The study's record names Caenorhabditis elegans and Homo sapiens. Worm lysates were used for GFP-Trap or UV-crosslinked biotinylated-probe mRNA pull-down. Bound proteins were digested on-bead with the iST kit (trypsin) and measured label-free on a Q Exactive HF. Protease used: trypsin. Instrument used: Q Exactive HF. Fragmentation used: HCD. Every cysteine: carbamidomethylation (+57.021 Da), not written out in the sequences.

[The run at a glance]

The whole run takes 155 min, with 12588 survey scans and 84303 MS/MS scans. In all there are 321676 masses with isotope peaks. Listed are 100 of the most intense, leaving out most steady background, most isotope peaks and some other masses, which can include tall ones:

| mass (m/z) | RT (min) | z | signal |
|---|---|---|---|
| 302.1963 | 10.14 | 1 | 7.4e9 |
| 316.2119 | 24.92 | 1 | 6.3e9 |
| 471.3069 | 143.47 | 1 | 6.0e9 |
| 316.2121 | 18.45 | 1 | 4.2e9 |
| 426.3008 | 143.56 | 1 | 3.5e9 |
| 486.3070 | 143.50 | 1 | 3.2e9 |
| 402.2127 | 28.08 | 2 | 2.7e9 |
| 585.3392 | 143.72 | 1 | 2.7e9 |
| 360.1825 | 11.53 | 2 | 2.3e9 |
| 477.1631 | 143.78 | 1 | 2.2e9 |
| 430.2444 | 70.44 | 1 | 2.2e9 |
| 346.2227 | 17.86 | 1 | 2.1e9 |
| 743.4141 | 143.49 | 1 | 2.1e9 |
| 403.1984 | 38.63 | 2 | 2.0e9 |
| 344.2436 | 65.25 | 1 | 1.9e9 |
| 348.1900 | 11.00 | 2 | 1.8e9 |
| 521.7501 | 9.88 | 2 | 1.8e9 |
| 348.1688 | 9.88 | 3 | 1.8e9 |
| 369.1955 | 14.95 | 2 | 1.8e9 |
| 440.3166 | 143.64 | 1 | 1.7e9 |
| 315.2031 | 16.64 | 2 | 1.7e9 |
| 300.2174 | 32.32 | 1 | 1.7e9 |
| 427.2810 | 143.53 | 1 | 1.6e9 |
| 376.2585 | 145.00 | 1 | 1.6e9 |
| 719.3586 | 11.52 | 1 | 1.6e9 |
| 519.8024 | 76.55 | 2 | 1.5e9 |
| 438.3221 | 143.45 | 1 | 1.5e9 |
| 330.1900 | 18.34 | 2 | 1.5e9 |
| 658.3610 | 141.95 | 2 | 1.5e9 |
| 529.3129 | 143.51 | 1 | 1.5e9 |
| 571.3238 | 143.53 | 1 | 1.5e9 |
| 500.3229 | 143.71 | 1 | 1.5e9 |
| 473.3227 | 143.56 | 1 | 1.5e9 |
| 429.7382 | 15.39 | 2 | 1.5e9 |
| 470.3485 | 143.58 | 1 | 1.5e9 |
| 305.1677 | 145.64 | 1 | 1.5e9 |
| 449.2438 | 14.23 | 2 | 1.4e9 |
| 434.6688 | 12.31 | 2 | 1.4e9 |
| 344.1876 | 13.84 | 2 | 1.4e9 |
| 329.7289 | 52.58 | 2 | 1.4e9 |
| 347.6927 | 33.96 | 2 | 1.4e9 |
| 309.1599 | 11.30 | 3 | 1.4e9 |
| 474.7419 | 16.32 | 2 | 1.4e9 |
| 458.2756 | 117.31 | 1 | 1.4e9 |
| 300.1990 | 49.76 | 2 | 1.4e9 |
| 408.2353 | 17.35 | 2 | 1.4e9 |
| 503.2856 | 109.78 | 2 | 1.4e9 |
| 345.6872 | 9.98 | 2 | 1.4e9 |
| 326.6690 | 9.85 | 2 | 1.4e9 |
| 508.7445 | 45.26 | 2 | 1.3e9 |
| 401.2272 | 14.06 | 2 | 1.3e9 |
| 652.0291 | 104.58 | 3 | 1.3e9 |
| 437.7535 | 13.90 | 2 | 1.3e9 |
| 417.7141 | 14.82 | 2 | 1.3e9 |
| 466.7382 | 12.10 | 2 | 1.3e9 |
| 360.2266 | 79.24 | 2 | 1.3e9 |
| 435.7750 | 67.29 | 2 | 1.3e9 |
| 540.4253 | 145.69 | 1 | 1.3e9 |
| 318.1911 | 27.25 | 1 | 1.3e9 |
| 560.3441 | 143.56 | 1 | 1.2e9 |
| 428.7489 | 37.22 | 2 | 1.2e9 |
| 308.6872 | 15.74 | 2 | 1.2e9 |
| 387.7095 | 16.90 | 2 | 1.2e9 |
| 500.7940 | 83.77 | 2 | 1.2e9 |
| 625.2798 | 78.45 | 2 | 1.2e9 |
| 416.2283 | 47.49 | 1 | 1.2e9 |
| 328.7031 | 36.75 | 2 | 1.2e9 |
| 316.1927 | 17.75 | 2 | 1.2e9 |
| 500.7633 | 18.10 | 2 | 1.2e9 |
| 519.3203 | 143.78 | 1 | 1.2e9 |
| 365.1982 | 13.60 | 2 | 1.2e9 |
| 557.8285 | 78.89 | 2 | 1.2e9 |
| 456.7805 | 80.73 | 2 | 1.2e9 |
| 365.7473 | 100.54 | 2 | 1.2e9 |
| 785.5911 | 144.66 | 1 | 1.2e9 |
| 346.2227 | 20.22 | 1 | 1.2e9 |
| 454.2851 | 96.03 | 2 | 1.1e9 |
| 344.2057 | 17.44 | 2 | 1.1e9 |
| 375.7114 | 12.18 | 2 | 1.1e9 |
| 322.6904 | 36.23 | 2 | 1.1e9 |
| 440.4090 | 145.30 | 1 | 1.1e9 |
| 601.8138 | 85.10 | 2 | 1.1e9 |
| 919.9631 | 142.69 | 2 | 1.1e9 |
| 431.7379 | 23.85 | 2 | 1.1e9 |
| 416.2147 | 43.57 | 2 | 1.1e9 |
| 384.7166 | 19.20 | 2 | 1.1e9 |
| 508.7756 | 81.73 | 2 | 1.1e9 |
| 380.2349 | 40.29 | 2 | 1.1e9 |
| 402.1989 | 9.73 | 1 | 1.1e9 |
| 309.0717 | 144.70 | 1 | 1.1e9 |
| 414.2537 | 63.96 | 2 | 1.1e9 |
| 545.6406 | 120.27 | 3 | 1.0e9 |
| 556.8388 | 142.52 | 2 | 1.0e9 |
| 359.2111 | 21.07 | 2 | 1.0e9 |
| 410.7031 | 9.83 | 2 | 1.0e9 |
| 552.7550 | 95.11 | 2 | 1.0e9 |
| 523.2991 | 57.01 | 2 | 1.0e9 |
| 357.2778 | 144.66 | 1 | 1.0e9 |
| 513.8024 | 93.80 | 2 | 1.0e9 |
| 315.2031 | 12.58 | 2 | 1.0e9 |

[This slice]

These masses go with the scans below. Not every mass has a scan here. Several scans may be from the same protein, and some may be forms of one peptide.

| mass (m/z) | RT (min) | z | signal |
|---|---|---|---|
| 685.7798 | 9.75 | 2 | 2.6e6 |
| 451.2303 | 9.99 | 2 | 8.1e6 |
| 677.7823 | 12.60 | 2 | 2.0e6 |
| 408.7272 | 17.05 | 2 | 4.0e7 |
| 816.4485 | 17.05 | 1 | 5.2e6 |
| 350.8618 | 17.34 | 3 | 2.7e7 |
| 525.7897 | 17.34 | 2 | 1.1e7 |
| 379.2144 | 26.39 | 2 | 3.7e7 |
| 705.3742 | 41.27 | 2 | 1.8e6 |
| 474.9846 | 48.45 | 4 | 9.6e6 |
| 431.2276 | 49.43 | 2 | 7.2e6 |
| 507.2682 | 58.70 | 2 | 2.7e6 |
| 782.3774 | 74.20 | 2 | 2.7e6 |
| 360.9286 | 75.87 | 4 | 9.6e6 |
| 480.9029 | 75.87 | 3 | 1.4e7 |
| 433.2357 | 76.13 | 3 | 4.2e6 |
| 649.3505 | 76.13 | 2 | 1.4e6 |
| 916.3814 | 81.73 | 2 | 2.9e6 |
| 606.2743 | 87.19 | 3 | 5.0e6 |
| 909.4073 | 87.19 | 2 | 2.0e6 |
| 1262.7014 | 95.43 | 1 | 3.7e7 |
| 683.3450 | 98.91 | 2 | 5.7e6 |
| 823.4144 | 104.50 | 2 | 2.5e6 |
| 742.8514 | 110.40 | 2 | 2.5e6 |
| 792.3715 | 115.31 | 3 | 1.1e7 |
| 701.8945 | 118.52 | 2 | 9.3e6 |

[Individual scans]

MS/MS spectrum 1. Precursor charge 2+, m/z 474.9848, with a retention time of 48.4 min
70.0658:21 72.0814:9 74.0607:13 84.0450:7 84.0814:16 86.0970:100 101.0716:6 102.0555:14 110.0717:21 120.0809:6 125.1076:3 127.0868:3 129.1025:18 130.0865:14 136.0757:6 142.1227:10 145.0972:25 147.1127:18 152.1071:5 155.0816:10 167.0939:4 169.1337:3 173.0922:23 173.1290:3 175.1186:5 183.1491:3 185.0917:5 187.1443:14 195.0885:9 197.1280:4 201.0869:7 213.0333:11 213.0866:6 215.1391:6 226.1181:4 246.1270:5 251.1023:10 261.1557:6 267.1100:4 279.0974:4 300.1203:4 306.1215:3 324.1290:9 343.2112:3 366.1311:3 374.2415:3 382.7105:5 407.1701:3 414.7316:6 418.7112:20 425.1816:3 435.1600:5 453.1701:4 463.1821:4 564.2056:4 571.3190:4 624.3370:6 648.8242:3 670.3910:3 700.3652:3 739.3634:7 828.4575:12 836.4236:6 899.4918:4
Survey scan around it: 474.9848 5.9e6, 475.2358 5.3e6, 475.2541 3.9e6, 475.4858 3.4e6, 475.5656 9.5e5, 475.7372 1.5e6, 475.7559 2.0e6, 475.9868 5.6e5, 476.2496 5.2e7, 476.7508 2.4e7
Proposed sequence: none found

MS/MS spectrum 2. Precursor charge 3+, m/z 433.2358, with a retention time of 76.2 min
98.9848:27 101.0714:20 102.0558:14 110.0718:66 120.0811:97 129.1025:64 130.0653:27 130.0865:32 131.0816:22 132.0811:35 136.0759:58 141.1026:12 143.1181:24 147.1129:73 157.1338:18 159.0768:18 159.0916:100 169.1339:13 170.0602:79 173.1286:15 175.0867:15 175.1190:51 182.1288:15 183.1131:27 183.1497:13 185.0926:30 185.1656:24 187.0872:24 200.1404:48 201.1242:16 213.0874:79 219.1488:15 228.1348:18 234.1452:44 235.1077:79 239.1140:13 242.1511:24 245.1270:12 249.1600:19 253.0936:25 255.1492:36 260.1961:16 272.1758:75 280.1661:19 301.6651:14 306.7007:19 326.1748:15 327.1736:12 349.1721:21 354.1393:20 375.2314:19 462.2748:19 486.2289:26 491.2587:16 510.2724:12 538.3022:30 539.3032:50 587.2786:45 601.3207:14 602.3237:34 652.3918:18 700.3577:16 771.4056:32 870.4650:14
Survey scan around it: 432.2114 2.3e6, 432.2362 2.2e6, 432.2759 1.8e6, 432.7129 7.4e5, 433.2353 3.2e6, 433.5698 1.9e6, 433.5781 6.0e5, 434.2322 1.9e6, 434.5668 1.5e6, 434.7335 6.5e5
Proposed sequence: WIQVAITHDSK - 99%
Annotated peaks: 147.1129 -> y1, 234.1452 -> y2, 349.1721 -> y3, 175.0867 -> y3 2+, 486.2289 -> y4, 587.2786 -> y5, 700.3577 -> y6, 771.4056 -> y7, 870.4650 -> y8, 129.1025 -> y1-H2O, 130.0865 -> y1-NH3, 235.1077 -> y4-NH3 2+, 491.2587 -> y9-NH3 2+, 510.2724 -> b4-NH3, 272.1758 -> a2, 354.1393 -> internal THD, 101.0714 -> Q immonium, 110.0718 -> H immonium, 159.0916 -> W immonium

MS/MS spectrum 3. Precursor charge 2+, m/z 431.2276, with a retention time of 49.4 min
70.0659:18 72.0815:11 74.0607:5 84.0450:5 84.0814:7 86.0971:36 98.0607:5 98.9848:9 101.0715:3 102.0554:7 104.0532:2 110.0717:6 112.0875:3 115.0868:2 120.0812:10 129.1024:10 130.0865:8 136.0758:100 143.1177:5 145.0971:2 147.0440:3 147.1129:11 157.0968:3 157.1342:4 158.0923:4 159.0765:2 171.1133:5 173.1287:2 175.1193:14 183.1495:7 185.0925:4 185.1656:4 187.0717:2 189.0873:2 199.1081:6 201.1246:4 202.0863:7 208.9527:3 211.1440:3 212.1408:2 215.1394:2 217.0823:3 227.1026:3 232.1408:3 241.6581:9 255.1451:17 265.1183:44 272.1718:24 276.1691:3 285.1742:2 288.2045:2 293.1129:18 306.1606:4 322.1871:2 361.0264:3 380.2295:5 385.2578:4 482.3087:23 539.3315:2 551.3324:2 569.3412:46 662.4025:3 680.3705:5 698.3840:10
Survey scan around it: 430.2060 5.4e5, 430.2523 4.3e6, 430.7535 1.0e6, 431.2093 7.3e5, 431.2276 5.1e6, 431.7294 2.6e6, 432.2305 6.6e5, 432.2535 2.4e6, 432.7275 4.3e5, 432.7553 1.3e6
Proposed sequence: YESPIPR - 99%
Annotated peaks: 175.1193 -> y1, 272.1718 -> y2, 385.2578 -> y3, 482.3087 -> y4, 241.6581 -> y4 2+, 569.3412 -> y5, 285.1742 -> y5 2+, 698.3840 -> y6, 293.1129 -> b2, 158.0923 -> y1-NH3, 255.1451 -> y2-NH3, 551.3324 -> y5-H2O, 276.1691 -> y5-H2O 2+, 680.3705 -> y6-H2O, 265.1183 -> a2, 157.0968 -> internal SP-CO, 183.1495 -> internal PI-CO, 185.0925 -> internal SP, 189.0873 -> internal ES-CO, 211.1440 -> internal PI, 217.0823 -> internal ES, 70.0659 -> P immonium, 84.0450 -> E-H2O immonium, 86.0971 -> L/I immonium, 102.0554 -> E immonium, 112.0875 -> R-NH3 immonium, 136.0758 -> Y immonium

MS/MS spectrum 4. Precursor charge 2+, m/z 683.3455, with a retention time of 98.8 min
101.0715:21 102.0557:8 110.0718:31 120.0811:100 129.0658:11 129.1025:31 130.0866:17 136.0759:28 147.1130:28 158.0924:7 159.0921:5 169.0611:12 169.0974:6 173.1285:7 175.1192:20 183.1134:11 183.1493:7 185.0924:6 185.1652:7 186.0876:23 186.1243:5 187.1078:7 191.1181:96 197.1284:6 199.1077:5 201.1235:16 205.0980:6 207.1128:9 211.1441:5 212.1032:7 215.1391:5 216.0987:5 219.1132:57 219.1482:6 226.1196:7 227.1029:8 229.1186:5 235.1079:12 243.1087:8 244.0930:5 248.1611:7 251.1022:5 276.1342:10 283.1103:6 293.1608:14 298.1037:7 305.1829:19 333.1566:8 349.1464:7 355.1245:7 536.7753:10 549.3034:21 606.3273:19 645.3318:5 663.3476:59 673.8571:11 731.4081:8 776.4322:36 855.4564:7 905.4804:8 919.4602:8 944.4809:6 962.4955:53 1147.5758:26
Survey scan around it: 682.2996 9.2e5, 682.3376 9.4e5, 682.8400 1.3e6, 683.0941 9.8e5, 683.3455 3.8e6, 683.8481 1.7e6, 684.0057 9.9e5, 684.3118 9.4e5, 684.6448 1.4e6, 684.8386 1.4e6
Proposed sequence: AFGQGELGGPFGTK - 99%
Annotated peaks: 147.1130 -> y1, 248.1611 -> y2, 305.1829 -> y3, 549.3034 -> y5, 606.3273 -> y6, 663.3476 -> y7, 776.4322 -> y8, 905.4804 -> y9, 962.4955 -> y10, 1147.5758 -> y12, 219.1132 -> b2, 276.1342 -> b3, 129.1025 -> y1-H2O, 130.0866 -> y1-NH3, 645.3318 -> y7-H2O, 944.4809 -> y10-H2O, 536.7753 -> y11-H2O 2+, 191.1181 -> a2, 158.0924 -> internal GQ-CO, 186.0876 -> internal GQ, 205.0980 -> internal FG, 212.1032 -> internal GGP, 243.1087 -> internal GQG, 333.1566 -> internal FGQ, 101.0715 -> Q immonium, 102.0557 -> E immonium, 120.0811 -> F immonium

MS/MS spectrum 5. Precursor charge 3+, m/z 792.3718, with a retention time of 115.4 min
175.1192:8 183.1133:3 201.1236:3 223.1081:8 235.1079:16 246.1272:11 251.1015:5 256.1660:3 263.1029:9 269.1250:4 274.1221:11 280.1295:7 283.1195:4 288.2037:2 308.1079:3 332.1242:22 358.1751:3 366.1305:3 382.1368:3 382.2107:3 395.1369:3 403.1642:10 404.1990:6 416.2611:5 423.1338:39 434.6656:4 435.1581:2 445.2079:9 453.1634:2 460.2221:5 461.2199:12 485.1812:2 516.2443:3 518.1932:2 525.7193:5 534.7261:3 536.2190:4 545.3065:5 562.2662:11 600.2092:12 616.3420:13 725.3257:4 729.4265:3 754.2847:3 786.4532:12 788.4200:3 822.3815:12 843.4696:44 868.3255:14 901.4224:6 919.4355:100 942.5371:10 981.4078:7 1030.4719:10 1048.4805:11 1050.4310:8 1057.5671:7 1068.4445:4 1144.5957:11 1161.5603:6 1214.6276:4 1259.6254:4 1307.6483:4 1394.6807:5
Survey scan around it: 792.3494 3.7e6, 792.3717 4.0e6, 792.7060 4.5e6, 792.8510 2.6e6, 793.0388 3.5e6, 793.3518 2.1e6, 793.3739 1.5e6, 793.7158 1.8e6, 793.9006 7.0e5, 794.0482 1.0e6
Proposed sequence: MSHEDPGNISYSDVGGLAEQIR - 99%
Annotated peaks: 175.1192 -> y1, 288.2037 -> y2, 416.2611 -> y3, 545.3065 -> y4, 616.3420 -> y5, 729.4265 -> y6, 786.4532 -> y7, 843.4696 -> y8, 942.5371 -> y9, 1057.5671 -> y10, 1144.5957 -> y11, 1307.6483 -> y12, 1394.6807 -> y13, 485.1812 -> b4, 600.2092 -> b5, 754.2847 -> b7, 868.3255 -> b8, 434.6656 -> b8 2+, 981.4078 -> b9, 1068.4445 -> b10, 534.7261 -> b10 2+, 1050.4310 -> b10-H2O, 525.7193 -> b10-H2O 2+, 269.1250 -> internal PGN, 366.1305 -> internal YSD, 382.1368 -> internal HED, 382.2107 -> internal PGNI, 453.1634 -> internal SYSD

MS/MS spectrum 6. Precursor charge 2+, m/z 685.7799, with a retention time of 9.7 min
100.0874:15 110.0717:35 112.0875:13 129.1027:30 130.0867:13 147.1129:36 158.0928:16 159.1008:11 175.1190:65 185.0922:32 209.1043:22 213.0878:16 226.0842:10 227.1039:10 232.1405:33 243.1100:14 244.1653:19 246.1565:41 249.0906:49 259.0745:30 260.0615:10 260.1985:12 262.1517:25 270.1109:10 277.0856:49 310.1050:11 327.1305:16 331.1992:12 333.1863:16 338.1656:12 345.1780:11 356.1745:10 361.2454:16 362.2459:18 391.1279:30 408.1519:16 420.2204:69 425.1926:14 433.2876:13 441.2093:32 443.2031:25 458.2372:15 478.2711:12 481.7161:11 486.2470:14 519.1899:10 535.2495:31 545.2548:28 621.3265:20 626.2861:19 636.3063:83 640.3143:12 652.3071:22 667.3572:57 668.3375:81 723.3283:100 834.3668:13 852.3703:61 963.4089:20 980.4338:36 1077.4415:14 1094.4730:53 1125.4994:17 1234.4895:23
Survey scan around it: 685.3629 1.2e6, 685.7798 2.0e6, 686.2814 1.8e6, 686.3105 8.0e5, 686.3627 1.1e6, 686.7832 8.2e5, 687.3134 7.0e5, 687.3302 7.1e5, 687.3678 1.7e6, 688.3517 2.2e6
Proposed sequence: M[Oxidation]ENQESTDSASR - 99%
Annotated peaks: 175.1190 -> y1, 262.1517 -> y2, 333.1863 -> y3, 420.2204 -> y4, 535.2495 -> y5, 723.3283 -> y7, 852.3703 -> y8, 980.4338 -> y9, 1094.4730 -> y10, 277.0856 -> b2, 391.1279 -> b3, 519.1899 -> b4, 158.0928 -> y1-NH3, 834.3668 -> y8-H2O, 963.4089 -> y9-NH3, 481.7161 -> y9-H2O 2+, 1077.4415 -> y10-NH3, 213.0878 -> b2-CH4SO, 259.0745 -> b2-H2O, 327.1305 -> b3-CH4SO, 249.0906 -> a2, 243.1100 -> internal NQ, 112.0875 -> R-NH3 immonium

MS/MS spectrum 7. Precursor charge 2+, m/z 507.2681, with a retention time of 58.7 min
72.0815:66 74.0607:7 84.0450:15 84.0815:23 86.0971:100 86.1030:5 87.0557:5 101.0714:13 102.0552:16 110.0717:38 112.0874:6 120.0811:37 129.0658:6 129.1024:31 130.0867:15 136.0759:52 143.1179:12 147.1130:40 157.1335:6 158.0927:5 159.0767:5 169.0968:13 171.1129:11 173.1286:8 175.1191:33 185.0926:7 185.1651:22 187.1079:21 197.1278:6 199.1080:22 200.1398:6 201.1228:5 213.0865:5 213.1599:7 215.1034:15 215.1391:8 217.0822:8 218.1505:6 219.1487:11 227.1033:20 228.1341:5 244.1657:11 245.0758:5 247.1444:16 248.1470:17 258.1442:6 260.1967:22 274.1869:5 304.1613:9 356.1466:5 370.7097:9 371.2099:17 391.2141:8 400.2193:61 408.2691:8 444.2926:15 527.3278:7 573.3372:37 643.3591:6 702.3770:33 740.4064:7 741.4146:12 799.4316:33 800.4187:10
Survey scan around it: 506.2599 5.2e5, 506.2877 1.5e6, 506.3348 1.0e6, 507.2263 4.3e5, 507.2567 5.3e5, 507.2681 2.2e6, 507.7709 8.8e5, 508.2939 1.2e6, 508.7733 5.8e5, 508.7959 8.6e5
Proposed sequence: VDPEEGLVR - 99%
Annotated peaks: 175.1191 -> y1, 274.1869 -> y2, 444.2926 -> y4, 573.3372 -> y5, 702.3770 -> y6, 799.4316 -> y7, 400.2193 -> y7 2+, 215.1034 -> b2, 158.0927 -> y1-NH3, 391.2141 -> y7-H2O 2+, 187.1079 -> a2, 356.1466 -> internal PEE, 72.0815 -> V immonium, 84.0450 -> E-H2O immonium, 86.0971 -> L/I immonium, 102.0552 -> E immonium, 112.0874 -> R-NH3 immonium

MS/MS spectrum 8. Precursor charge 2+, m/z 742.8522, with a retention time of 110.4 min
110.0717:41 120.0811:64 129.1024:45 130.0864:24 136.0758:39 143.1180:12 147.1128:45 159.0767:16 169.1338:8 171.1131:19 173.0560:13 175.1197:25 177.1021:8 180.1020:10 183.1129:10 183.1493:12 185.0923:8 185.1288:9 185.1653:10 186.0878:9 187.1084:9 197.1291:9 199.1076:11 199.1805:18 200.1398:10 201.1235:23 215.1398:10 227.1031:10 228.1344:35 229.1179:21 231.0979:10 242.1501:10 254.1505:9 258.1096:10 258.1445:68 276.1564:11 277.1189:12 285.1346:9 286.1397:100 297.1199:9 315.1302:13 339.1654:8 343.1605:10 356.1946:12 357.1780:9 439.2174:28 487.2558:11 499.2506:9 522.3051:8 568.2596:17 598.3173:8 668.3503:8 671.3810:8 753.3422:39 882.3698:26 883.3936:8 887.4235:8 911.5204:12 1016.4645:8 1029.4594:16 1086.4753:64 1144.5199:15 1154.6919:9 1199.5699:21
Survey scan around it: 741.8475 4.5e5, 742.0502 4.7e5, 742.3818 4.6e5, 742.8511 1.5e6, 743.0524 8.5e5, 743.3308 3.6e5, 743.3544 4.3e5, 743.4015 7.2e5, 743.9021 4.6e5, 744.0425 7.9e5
Proposed sequence: DGILGFEGQEYEK - 99%
Annotated peaks: 147.1128 -> y1, 276.1564 -> y2, 439.2174 -> y3, 568.2596 -> y4, 753.3422 -> y6, 1029.4594 -> y8, 1086.4753 -> y9, 1199.5699 -> y10, 173.0560 -> b2, 286.1397 -> b3, 129.1024 -> y1-H2O, 130.0864 -> y1-NH3, 258.1445 -> a3, 143.1180 -> internal GI-CO, 171.1131 -> internal GI, 186.0878 -> internal GQ, 258.1096 -> internal QE, 277.1189 -> internal FE, 297.1199 -> internal EGQ-H2O, 315.1302 -> internal EGQ, 120.0811 -> F immonium, 136.0758 -> Y immonium

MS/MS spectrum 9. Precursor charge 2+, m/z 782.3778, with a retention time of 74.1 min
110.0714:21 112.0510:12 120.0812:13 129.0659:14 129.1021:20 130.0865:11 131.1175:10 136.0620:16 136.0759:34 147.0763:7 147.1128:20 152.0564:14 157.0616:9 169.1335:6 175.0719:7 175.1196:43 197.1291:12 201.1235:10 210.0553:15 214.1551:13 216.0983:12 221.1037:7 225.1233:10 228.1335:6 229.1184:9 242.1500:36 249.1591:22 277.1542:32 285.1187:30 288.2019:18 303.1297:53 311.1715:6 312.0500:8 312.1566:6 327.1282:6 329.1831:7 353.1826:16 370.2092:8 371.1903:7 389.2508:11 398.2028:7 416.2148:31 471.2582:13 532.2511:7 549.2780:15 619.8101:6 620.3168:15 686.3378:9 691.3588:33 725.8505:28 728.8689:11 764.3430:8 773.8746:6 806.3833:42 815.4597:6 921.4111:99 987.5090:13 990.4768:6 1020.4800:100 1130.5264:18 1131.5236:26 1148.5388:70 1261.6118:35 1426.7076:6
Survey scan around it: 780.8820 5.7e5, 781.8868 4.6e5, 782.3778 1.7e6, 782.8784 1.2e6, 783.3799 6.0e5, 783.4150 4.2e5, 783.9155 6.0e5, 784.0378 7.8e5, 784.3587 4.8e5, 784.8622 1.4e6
Proposed sequence: SSQLQVDDAACTIR - 99%
Annotated peaks: 175.1196 -> y1, 288.2019 -> y2, 389.2508 -> y3, 549.2780 -> y4, 620.3168 -> y5, 691.3588 -> y6, 806.3833 -> y7, 921.4111 -> y8, 1020.4800 -> y9, 1148.5388 -> y10, 1261.6118 -> y11, 175.0719 -> b2, 303.1297 -> b3, 416.2148 -> b4, 532.2511 -> y4-NH3, 1130.5264 -> y10-H2O, 1131.5236 -> y10-NH3, 686.3378 -> y12-H2O 2+, 157.0616 -> b2-H2O, 285.1187 -> b3-H2O, 398.2028 -> b4-H2O, 147.0763 -> a2, 214.1551 -> internal QL-CO, 216.0983 -> internal SQ, 228.1335 -> internal QV, 242.1500 -> internal QL, 311.1715 -> internal SQL-H2O, 329.1831 -> internal SQL, 370.2092 -> internal QLQ

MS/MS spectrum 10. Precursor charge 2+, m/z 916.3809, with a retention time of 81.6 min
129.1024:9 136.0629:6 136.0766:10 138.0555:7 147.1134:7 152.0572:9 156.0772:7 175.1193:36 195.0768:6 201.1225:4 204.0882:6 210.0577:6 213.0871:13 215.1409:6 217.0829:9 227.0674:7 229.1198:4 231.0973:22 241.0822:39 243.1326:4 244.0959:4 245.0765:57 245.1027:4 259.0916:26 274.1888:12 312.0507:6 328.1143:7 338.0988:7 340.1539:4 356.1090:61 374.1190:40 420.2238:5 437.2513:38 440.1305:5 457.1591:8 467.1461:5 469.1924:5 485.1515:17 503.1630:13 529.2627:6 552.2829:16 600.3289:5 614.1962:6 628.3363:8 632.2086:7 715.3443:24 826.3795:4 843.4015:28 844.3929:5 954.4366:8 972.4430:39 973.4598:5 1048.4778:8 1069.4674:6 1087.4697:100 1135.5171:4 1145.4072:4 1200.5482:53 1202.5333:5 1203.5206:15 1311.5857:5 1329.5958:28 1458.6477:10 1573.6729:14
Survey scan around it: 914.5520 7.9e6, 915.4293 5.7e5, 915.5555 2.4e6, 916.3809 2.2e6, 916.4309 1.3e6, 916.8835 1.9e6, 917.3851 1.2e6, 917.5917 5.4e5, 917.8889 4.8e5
Proposed sequence: EEDEEIDEQYDYVR - 99%
Annotated peaks: 175.1193 -> y1, 274.1888 -> y2, 437.2513 -> y3, 552.2829 -> y4, 715.3443 -> y5, 843.4015 -> y6, 972.4430 -> y7, 1087.4697 -> y8, 1200.5482 -> y9, 1329.5958 -> y10, 1458.6477 -> y11, 1573.6729 -> y12, 259.0916 -> b2, 374.1190 -> b3, 503.1630 -> b4, 632.2086 -> b5, 420.2238 -> y3-NH3, 826.3795 -> y6-NH3, 954.4366 -> y7-H2O, 1069.4674 -> y8-H2O, 1311.5857 -> y10-H2O, 241.0822 -> b2-H2O, 356.1090 -> b3-H2O, 485.1515 -> b4-H2O, 614.1962 -> b5-H2O, 231.0973 -> a2, 201.1225 -> internal ID-CO, 215.1409 -> internal EI-CO, 217.0829 -> internal ED-CO, 227.0674 -> internal ED-H2O, 229.1198 -> internal ID, 243.1326 -> internal EI, 245.0765 -> internal ED, 136.0766 -> Y immonium

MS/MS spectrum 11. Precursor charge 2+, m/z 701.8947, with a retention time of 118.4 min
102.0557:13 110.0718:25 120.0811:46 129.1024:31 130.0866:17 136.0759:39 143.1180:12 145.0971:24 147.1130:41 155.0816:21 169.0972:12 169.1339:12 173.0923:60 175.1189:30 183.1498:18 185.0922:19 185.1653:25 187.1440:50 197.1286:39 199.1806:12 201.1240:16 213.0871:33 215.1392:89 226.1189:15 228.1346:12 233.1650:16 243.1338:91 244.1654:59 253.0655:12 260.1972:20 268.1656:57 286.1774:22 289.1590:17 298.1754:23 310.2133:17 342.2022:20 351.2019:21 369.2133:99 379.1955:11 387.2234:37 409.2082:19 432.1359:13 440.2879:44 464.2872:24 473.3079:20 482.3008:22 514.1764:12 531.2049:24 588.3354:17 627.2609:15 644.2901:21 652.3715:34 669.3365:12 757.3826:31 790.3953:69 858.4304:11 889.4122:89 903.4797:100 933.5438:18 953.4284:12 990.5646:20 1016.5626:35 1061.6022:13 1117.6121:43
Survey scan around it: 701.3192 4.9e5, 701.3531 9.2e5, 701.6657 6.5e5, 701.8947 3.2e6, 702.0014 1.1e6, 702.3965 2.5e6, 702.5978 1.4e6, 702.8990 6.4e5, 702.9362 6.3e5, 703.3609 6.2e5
Proposed sequence: ATITIISDDNVLK - 99%
Annotated peaks: 147.1130 -> y1, 260.1972 -> y2, 473.3079 -> y4, 588.3354 -> y5, 790.3953 -> y7, 903.4797 -> y8, 1016.5626 -> y9, 1117.6121 -> y10, 173.0923 -> b2, 286.1774 -> b3, 387.2234 -> b4, 129.1024 -> y1-H2O, 130.0866 -> y1-NH3, 155.0816 -> b2-H2O, 268.1656 -> b3-H2O, 369.2133 -> b4-H2O, 482.3008 -> b5-H2O, 145.0971 -> a2, 432.1359 -> internal SDDN

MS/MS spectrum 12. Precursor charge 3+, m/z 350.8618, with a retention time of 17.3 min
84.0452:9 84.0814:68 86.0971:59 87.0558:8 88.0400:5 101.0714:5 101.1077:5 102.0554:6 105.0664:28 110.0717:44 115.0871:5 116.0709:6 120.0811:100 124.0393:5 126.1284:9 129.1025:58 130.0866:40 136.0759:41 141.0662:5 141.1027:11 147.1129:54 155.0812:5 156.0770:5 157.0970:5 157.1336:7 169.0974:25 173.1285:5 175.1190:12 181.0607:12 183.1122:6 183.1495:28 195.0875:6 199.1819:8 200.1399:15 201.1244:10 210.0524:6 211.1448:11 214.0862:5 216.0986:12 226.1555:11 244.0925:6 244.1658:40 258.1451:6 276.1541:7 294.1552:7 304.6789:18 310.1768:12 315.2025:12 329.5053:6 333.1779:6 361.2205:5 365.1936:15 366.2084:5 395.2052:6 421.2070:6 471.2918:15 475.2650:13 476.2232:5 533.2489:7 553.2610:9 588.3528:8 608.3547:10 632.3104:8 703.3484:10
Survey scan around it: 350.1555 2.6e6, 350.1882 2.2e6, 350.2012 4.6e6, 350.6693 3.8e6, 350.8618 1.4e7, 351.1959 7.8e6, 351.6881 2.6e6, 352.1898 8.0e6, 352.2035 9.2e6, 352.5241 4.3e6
Proposed sequence: SQNIHGVAPK - 99%
Annotated peaks: 147.1129 -> y1, 244.1658 -> y2, 315.2025 -> y3, 471.2918 -> y5, 608.3547 -> y6, 304.6789 -> y6 2+, 361.2205 -> y7 2+, 216.0986 -> b2, 129.1025 -> y1-H2O, 130.0866 -> y1-NH3, 226.1555 -> y2-H2O, 395.2052 -> b8-H2O 2+, 294.1552 -> internal HGV, 365.1936 -> internal NIH, 84.0452 -> Q-NH3 immonium, 84.0814 -> K-NH3 immonium, 86.0971 -> L/I immonium, 87.0558 -> N immonium, 101.0714 -> Q immonium, 101.1077 -> K immonium, 110.0717 -> H immonium

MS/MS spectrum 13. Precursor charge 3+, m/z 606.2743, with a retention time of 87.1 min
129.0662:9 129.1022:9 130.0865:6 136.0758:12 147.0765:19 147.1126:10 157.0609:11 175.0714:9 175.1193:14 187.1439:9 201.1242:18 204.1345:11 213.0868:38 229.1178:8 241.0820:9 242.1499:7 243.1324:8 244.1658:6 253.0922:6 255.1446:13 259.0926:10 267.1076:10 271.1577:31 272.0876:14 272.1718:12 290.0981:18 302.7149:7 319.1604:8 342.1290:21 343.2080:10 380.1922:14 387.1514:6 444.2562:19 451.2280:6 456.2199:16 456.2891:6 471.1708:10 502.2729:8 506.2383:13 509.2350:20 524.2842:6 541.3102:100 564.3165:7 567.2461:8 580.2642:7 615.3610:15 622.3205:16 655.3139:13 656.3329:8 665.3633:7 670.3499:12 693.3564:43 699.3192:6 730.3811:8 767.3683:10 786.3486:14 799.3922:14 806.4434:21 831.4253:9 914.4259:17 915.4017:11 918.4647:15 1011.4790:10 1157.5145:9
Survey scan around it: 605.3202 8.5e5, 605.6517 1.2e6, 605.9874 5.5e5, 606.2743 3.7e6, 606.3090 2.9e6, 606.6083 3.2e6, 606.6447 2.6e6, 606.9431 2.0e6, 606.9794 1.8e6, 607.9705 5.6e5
Proposed sequence: SSDLQEELEMAQHDGK - 99%
Annotated peaks: 147.1126 -> y1, 204.1345 -> y2, 319.1604 -> y3, 456.2199 -> y4, 655.3139 -> y6, 786.3486 -> y7, 915.4017 -> y8, 1157.5145 -> y10, 175.0714 -> b2, 290.0981 -> b3, 129.1022 -> y1-H2O, 130.0865 -> y1-NH3, 567.2461 -> y5-NH3, 157.0609 -> b2-H2O, 272.0876 -> b3-H2O, 147.0765 -> a2, 387.1514 -> internal QEE
Likely co-fragmented peptide: LEHEIALPDEEPTAPR (3+), giving 175.1193 -> y1, 243.1324 -> b2, 272.1718 -> y2, 343.2080 -> y3, 380.1922 -> b3, 444.2562 -> y4, 509.2350 -> b4, 541.3102 -> y5, 622.3205 -> b5, 670.3499 -> y6, 693.3564 -> b6, 799.3922 -> y7, 806.4434 -> b7, 914.4259 -> y8, 1011.4790 -> y9

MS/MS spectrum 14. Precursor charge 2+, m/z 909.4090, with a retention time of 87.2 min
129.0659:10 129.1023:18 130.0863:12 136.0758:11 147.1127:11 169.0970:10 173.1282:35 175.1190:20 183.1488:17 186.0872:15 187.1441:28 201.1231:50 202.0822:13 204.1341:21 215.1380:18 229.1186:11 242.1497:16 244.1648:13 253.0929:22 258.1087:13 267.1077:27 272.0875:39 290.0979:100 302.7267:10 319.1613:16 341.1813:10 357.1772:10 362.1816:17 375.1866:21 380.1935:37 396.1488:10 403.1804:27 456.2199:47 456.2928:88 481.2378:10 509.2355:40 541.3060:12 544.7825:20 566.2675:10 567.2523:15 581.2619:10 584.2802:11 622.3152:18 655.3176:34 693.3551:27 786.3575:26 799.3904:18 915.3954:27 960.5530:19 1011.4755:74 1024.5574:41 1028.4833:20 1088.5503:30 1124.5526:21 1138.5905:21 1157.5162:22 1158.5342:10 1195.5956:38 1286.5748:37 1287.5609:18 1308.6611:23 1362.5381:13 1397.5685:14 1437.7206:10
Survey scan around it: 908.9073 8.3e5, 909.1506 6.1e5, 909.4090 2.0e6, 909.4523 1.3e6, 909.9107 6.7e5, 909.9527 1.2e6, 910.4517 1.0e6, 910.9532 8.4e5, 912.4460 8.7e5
Proposed sequence: SSDLQEELEMAQHDGK with an M+1 precursor - 99%
Annotated peaks: 147.1127 -> y1, 204.1341 -> y2, 319.1613 -> y3, 456.2199 -> y4, 584.2802 -> y5, 655.3176 -> y6, 786.3575 -> y7, 915.3954 -> y8, 1028.4833 -> y9, 1157.5162 -> y10, 1286.5748 -> y11, 290.0979 -> b3, 403.1804 -> b4, 129.1023 -> y1-H2O, 130.0863 -> y1-NH3, 566.2675 -> y5-H2O, 567.2523 -> y5-NH3, 272.0875 -> b3-H2O, 375.1866 -> a4, 357.1772 -> internal DLQ

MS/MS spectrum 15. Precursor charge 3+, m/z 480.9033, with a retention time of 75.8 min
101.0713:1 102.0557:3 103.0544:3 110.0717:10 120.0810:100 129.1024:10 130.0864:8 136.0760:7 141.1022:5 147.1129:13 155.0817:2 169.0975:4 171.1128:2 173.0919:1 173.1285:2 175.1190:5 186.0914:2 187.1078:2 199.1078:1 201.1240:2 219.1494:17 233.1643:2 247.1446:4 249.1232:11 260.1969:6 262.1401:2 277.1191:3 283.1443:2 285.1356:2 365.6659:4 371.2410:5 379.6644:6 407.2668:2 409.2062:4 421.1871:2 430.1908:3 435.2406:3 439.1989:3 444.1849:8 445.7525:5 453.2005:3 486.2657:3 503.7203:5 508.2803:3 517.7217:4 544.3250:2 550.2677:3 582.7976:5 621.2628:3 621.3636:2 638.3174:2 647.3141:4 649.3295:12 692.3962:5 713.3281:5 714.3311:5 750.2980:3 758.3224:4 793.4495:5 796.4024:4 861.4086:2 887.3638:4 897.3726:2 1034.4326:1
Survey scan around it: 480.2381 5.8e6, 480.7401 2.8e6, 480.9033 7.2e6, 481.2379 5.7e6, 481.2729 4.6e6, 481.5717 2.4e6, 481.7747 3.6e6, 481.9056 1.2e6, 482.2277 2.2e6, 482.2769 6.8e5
Proposed sequence: FEADRYDHFLK - 99%
Annotated peaks: 147.1129 -> y1, 260.1969 -> y2, 407.2668 -> y3, 544.3250 -> y4, 582.7976 -> y9 2+, 647.3141 -> y10 2+, 277.1191 -> b2, 897.3726 -> b7, 1034.4326 -> b8, 517.7217 -> b8 2+, 129.1024 -> y1-H2O, 130.0864 -> y1-NH3, 638.3174 -> y10-H2O 2+, 249.1232 -> a2, 285.1356 -> internal HF, 102.0557 -> E immonium, 110.0717 -> H immonium, 120.0810 -> F immonium, 136.0760 -> Y immonium
Likely co-fragmented peptide: APTAIVFDK (2+), giving 169.0975 -> b2, 262.1401 -> y2, 409.2062 -> y3, 508.2803 -> y4, 621.3636 -> y5, 692.3962 -> y6, 793.4495 -> y7

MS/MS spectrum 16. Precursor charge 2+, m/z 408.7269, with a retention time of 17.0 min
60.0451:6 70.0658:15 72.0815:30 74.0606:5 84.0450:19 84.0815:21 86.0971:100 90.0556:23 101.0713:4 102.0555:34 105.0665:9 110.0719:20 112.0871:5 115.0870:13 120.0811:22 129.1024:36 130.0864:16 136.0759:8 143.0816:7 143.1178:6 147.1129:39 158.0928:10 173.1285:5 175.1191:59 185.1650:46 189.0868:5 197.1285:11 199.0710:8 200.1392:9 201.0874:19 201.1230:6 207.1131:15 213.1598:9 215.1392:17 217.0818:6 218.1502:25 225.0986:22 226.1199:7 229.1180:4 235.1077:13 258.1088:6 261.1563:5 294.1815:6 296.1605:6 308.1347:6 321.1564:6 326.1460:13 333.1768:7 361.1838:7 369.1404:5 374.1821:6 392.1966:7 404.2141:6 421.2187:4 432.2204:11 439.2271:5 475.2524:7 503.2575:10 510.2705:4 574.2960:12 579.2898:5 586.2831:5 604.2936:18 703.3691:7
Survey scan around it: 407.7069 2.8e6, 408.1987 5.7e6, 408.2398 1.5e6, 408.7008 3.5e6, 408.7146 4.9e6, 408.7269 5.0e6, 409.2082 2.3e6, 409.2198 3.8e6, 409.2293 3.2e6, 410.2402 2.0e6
Proposed sequence: IVEAADAK - 99%
Annotated peaks: 147.1129 -> y1, 218.1502 -> y2, 333.1768 -> y3, 404.2141 -> y4, 475.2524 -> y5, 604.2936 -> y6, 703.3691 -> y7, 213.1598 -> b2, 129.1024 -> y1-H2O, 130.0864 -> y1-NH3, 200.1392 -> y2-H2O, 201.1230 -> y2-NH3, 586.2831 -> y6-H2O, 185.1650 -> a2, 258.1088 -> internal AAD, 72.0815 -> V immonium, 84.0450 -> E-H2O immonium, 84.0815 -> K-NH3 immonium, 86.0971 -> L/I immonium, 102.0555 -> E immonium

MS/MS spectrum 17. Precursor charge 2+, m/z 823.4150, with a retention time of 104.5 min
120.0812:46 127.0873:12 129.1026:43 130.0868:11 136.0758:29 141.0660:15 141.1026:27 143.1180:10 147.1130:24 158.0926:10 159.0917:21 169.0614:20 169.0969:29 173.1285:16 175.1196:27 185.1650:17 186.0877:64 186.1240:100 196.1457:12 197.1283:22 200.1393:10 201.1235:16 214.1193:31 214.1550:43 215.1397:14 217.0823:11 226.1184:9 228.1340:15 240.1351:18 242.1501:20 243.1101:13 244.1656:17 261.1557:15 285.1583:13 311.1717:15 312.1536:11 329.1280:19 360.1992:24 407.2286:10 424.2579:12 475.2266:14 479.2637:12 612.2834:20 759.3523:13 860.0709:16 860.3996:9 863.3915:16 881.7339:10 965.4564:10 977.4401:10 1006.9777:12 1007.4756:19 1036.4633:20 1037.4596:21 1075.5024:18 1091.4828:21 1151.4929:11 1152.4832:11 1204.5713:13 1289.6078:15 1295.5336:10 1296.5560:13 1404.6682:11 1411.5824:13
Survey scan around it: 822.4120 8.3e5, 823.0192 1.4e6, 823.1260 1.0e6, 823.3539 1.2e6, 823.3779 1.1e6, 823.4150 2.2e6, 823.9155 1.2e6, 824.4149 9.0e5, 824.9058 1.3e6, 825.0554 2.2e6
Proposed sequence: QISLINNGPDDAFNK - 99%
Annotated peaks: 147.1130 -> y1, 261.1557 -> y2, 479.2637 -> y4, 863.3915 -> y8, 977.4401 -> y9, 1091.4828 -> y10, 1204.5713 -> y11, 1404.6682 -> y13, 242.1501 -> b2, 129.1026 -> y1-H2O, 130.0868 -> y1-NH3, 311.1717 -> b3-H2O, 312.1536 -> b3-NH3, 424.2579 -> b4-H2O, 214.1550 -> a2, 120.0812 -> F immonium

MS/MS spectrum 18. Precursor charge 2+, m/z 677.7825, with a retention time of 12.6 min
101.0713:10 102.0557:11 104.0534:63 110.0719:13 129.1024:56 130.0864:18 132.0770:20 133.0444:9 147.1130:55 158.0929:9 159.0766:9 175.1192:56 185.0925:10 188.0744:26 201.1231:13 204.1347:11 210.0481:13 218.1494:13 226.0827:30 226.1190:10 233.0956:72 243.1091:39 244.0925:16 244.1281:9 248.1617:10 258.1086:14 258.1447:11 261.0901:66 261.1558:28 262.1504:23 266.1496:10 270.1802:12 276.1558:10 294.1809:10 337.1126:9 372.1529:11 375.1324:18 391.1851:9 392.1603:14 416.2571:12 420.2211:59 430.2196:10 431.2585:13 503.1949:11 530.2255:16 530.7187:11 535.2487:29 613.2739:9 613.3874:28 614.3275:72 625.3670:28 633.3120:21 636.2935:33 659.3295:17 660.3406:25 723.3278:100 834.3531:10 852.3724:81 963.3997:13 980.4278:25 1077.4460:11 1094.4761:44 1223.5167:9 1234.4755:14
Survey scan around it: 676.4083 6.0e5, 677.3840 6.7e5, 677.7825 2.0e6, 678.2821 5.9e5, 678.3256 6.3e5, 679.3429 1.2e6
Compared with scan 6, the neutral mass is about 15.99 Da lighter. Recurring here: that scan's y1, y2, y4, y5, y7, y8, y9 and y10. Shifted by that mass: scan 6's b2 to 261.0901, b3 to 375.1324, b4 to 503.1949.
Proposed sequence: MENQESTDSASR - 99%
Annotated peaks: 175.1192 -> y1, 262.1504 -> y2, 420.2211 -> y4, 535.2487 -> y5, 636.2935 -> y6, 723.3278 -> y7, 852.3724 -> y8, 980.4278 -> y9, 1094.4761 -> y10, 1223.5167 -> y11, 261.0901 -> b2, 375.1324 -> b3, 503.1949 -> b4, 158.0929 -> y1-NH3, 834.3531 -> y8-H2O, 963.3997 -> y9-NH3, 1077.4460 -> y10-NH3, 233.0956 -> a2, 159.0766 -> internal SA, 226.0827 -> internal EN-H2O, 243.1091 -> internal NQ, 244.0925 -> internal EN, 258.1086 -> internal QE, 372.1529 -> internal ENQ, 101.0713 -> Q immonium, 102.0557 -> E immonium, 104.0534 -> M immonium

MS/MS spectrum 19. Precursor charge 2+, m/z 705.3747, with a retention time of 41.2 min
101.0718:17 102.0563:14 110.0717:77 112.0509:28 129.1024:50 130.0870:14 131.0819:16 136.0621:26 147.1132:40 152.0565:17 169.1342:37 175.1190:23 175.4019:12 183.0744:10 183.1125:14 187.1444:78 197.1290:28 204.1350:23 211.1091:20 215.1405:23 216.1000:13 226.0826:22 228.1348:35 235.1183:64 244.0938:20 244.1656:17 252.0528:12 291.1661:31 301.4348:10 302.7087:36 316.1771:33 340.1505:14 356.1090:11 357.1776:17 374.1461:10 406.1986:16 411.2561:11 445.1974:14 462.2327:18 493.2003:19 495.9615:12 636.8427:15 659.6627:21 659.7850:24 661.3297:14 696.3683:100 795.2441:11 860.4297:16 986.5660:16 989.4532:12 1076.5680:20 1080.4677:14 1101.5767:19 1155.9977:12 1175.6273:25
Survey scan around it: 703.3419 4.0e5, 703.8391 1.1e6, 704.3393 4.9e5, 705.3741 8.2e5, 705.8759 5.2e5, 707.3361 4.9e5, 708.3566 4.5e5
Proposed sequence: HPVLTSQQLDSGK - 99%
Annotated peaks: 147.1132 -> y1, 204.1350 -> y2, 291.1661 -> y3, 406.1986 -> y4, 1076.5680 -> y10, 1175.6273 -> y11, 636.8427 -> y12 2+, 235.1183 -> b2, 129.1024 -> y1-H2O, 130.0870 -> y1-NH3, 316.1771 -> b3-H2O, 1101.5767 -> b10-H2O, 696.3683 -> prec-H2O 2+, 357.1776 -> internal QLD, 101.0718 -> Q immonium, 110.0717 -> H immonium

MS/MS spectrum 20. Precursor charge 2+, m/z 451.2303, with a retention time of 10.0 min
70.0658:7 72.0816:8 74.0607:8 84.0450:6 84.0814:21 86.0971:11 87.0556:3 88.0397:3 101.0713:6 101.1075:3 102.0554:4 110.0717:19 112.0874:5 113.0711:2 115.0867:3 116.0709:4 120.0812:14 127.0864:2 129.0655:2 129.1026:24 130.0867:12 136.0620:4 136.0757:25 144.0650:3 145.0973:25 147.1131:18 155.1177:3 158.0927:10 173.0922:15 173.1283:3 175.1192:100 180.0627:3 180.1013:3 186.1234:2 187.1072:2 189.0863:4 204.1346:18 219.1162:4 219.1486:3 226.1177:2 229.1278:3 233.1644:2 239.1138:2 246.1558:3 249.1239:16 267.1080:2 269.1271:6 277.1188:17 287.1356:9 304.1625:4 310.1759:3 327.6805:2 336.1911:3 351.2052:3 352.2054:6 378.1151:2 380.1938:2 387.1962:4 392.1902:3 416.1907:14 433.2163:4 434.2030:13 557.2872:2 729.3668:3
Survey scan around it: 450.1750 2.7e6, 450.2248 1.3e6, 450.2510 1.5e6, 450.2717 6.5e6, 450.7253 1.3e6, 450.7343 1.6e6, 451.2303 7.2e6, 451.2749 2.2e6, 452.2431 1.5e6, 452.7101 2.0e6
Proposed sequence: unidentified

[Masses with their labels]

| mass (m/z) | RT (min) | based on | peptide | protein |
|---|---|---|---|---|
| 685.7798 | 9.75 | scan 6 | M[Oxidation]ENQESTDSASR | ncx-3 |
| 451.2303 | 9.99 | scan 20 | not assigned | - |
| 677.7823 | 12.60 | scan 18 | MENQESTDSASR | ncx-3 |
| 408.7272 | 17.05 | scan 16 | IVEAADAK | abtm-1 |
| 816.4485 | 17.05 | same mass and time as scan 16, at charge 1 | IVEAADAK | abtm-1 |
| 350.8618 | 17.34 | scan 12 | SQNIHGVAPK | abtm-1 |
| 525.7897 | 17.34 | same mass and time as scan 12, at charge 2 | SQNIHGVAPK | abtm-1 |
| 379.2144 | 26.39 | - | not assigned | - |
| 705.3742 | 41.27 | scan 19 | HPVLTSQQLDSGK | tag-321 |
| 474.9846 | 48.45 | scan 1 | not assigned | - |
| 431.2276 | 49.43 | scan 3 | YESPIPR | itx-1 |
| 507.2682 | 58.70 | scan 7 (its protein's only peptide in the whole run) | VDPEEGLVR | Glycosyltransferase family 92 protein (Q9TXY2) (rests on one peptide) |
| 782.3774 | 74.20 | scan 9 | SSQLQVDDAACTIR | itx-1 |
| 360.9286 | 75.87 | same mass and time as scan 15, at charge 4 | FEADRYDHFLK | abtm-1 |
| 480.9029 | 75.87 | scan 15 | FEADRYDHFLK | abtm-1 |
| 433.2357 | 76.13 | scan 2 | WIQVAITHDSK | itx-1 |
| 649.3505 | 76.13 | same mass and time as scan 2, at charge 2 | WIQVAITHDSK | itx-1 |
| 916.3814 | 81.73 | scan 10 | EEDEEIDEQYDYVR | ncx-3 |
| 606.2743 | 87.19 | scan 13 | SSDLQEELEMAQHDGK | ncx-3 |
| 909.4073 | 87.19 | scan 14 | SSDLQEELEMAQHDGK with an M+1 precursor | ncx-3 |
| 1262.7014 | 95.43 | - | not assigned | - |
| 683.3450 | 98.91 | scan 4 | AFGQGELGGPFGTK | ncx-3 |
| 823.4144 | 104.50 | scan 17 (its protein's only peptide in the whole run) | QISLINNGPDDAFNK | sek-3 (rests on one peptide) |
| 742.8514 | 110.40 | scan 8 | DGILGFEGQEYEK | ncx-3 |
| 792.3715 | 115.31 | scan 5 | MSHEDPGNISYSDVGGLAEQIR | rpt-4 |
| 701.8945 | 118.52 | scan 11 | ATITIISDDNVLK | ncx-3 |

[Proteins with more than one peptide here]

- Scans 2, 3 and 9: 3 peptides of InTestinal NeureXin-like (itx-1, A0A078BS63). These scans cover residues 988-1012 and 1074-1080 of its 1642 residues.
- Scans 4, 6, 8, 10, 11, 13, 14 and 18: 6 peptides of Calx-beta domain-containing protein (ncx-3, G5ECW0). These scans cover residues 73-86, 219-234, 334-345, 524-536, 574-586 and 789-802 of its 830 residues.
- Scans 12, 15 and 16: 3 peptides of Iron-sulfur clusters transporter ABCB7, mitochondrial (abtm-1, G4SRS5). These scans cover residues 314-324, 417-424 and 669-678 of its 704 residues.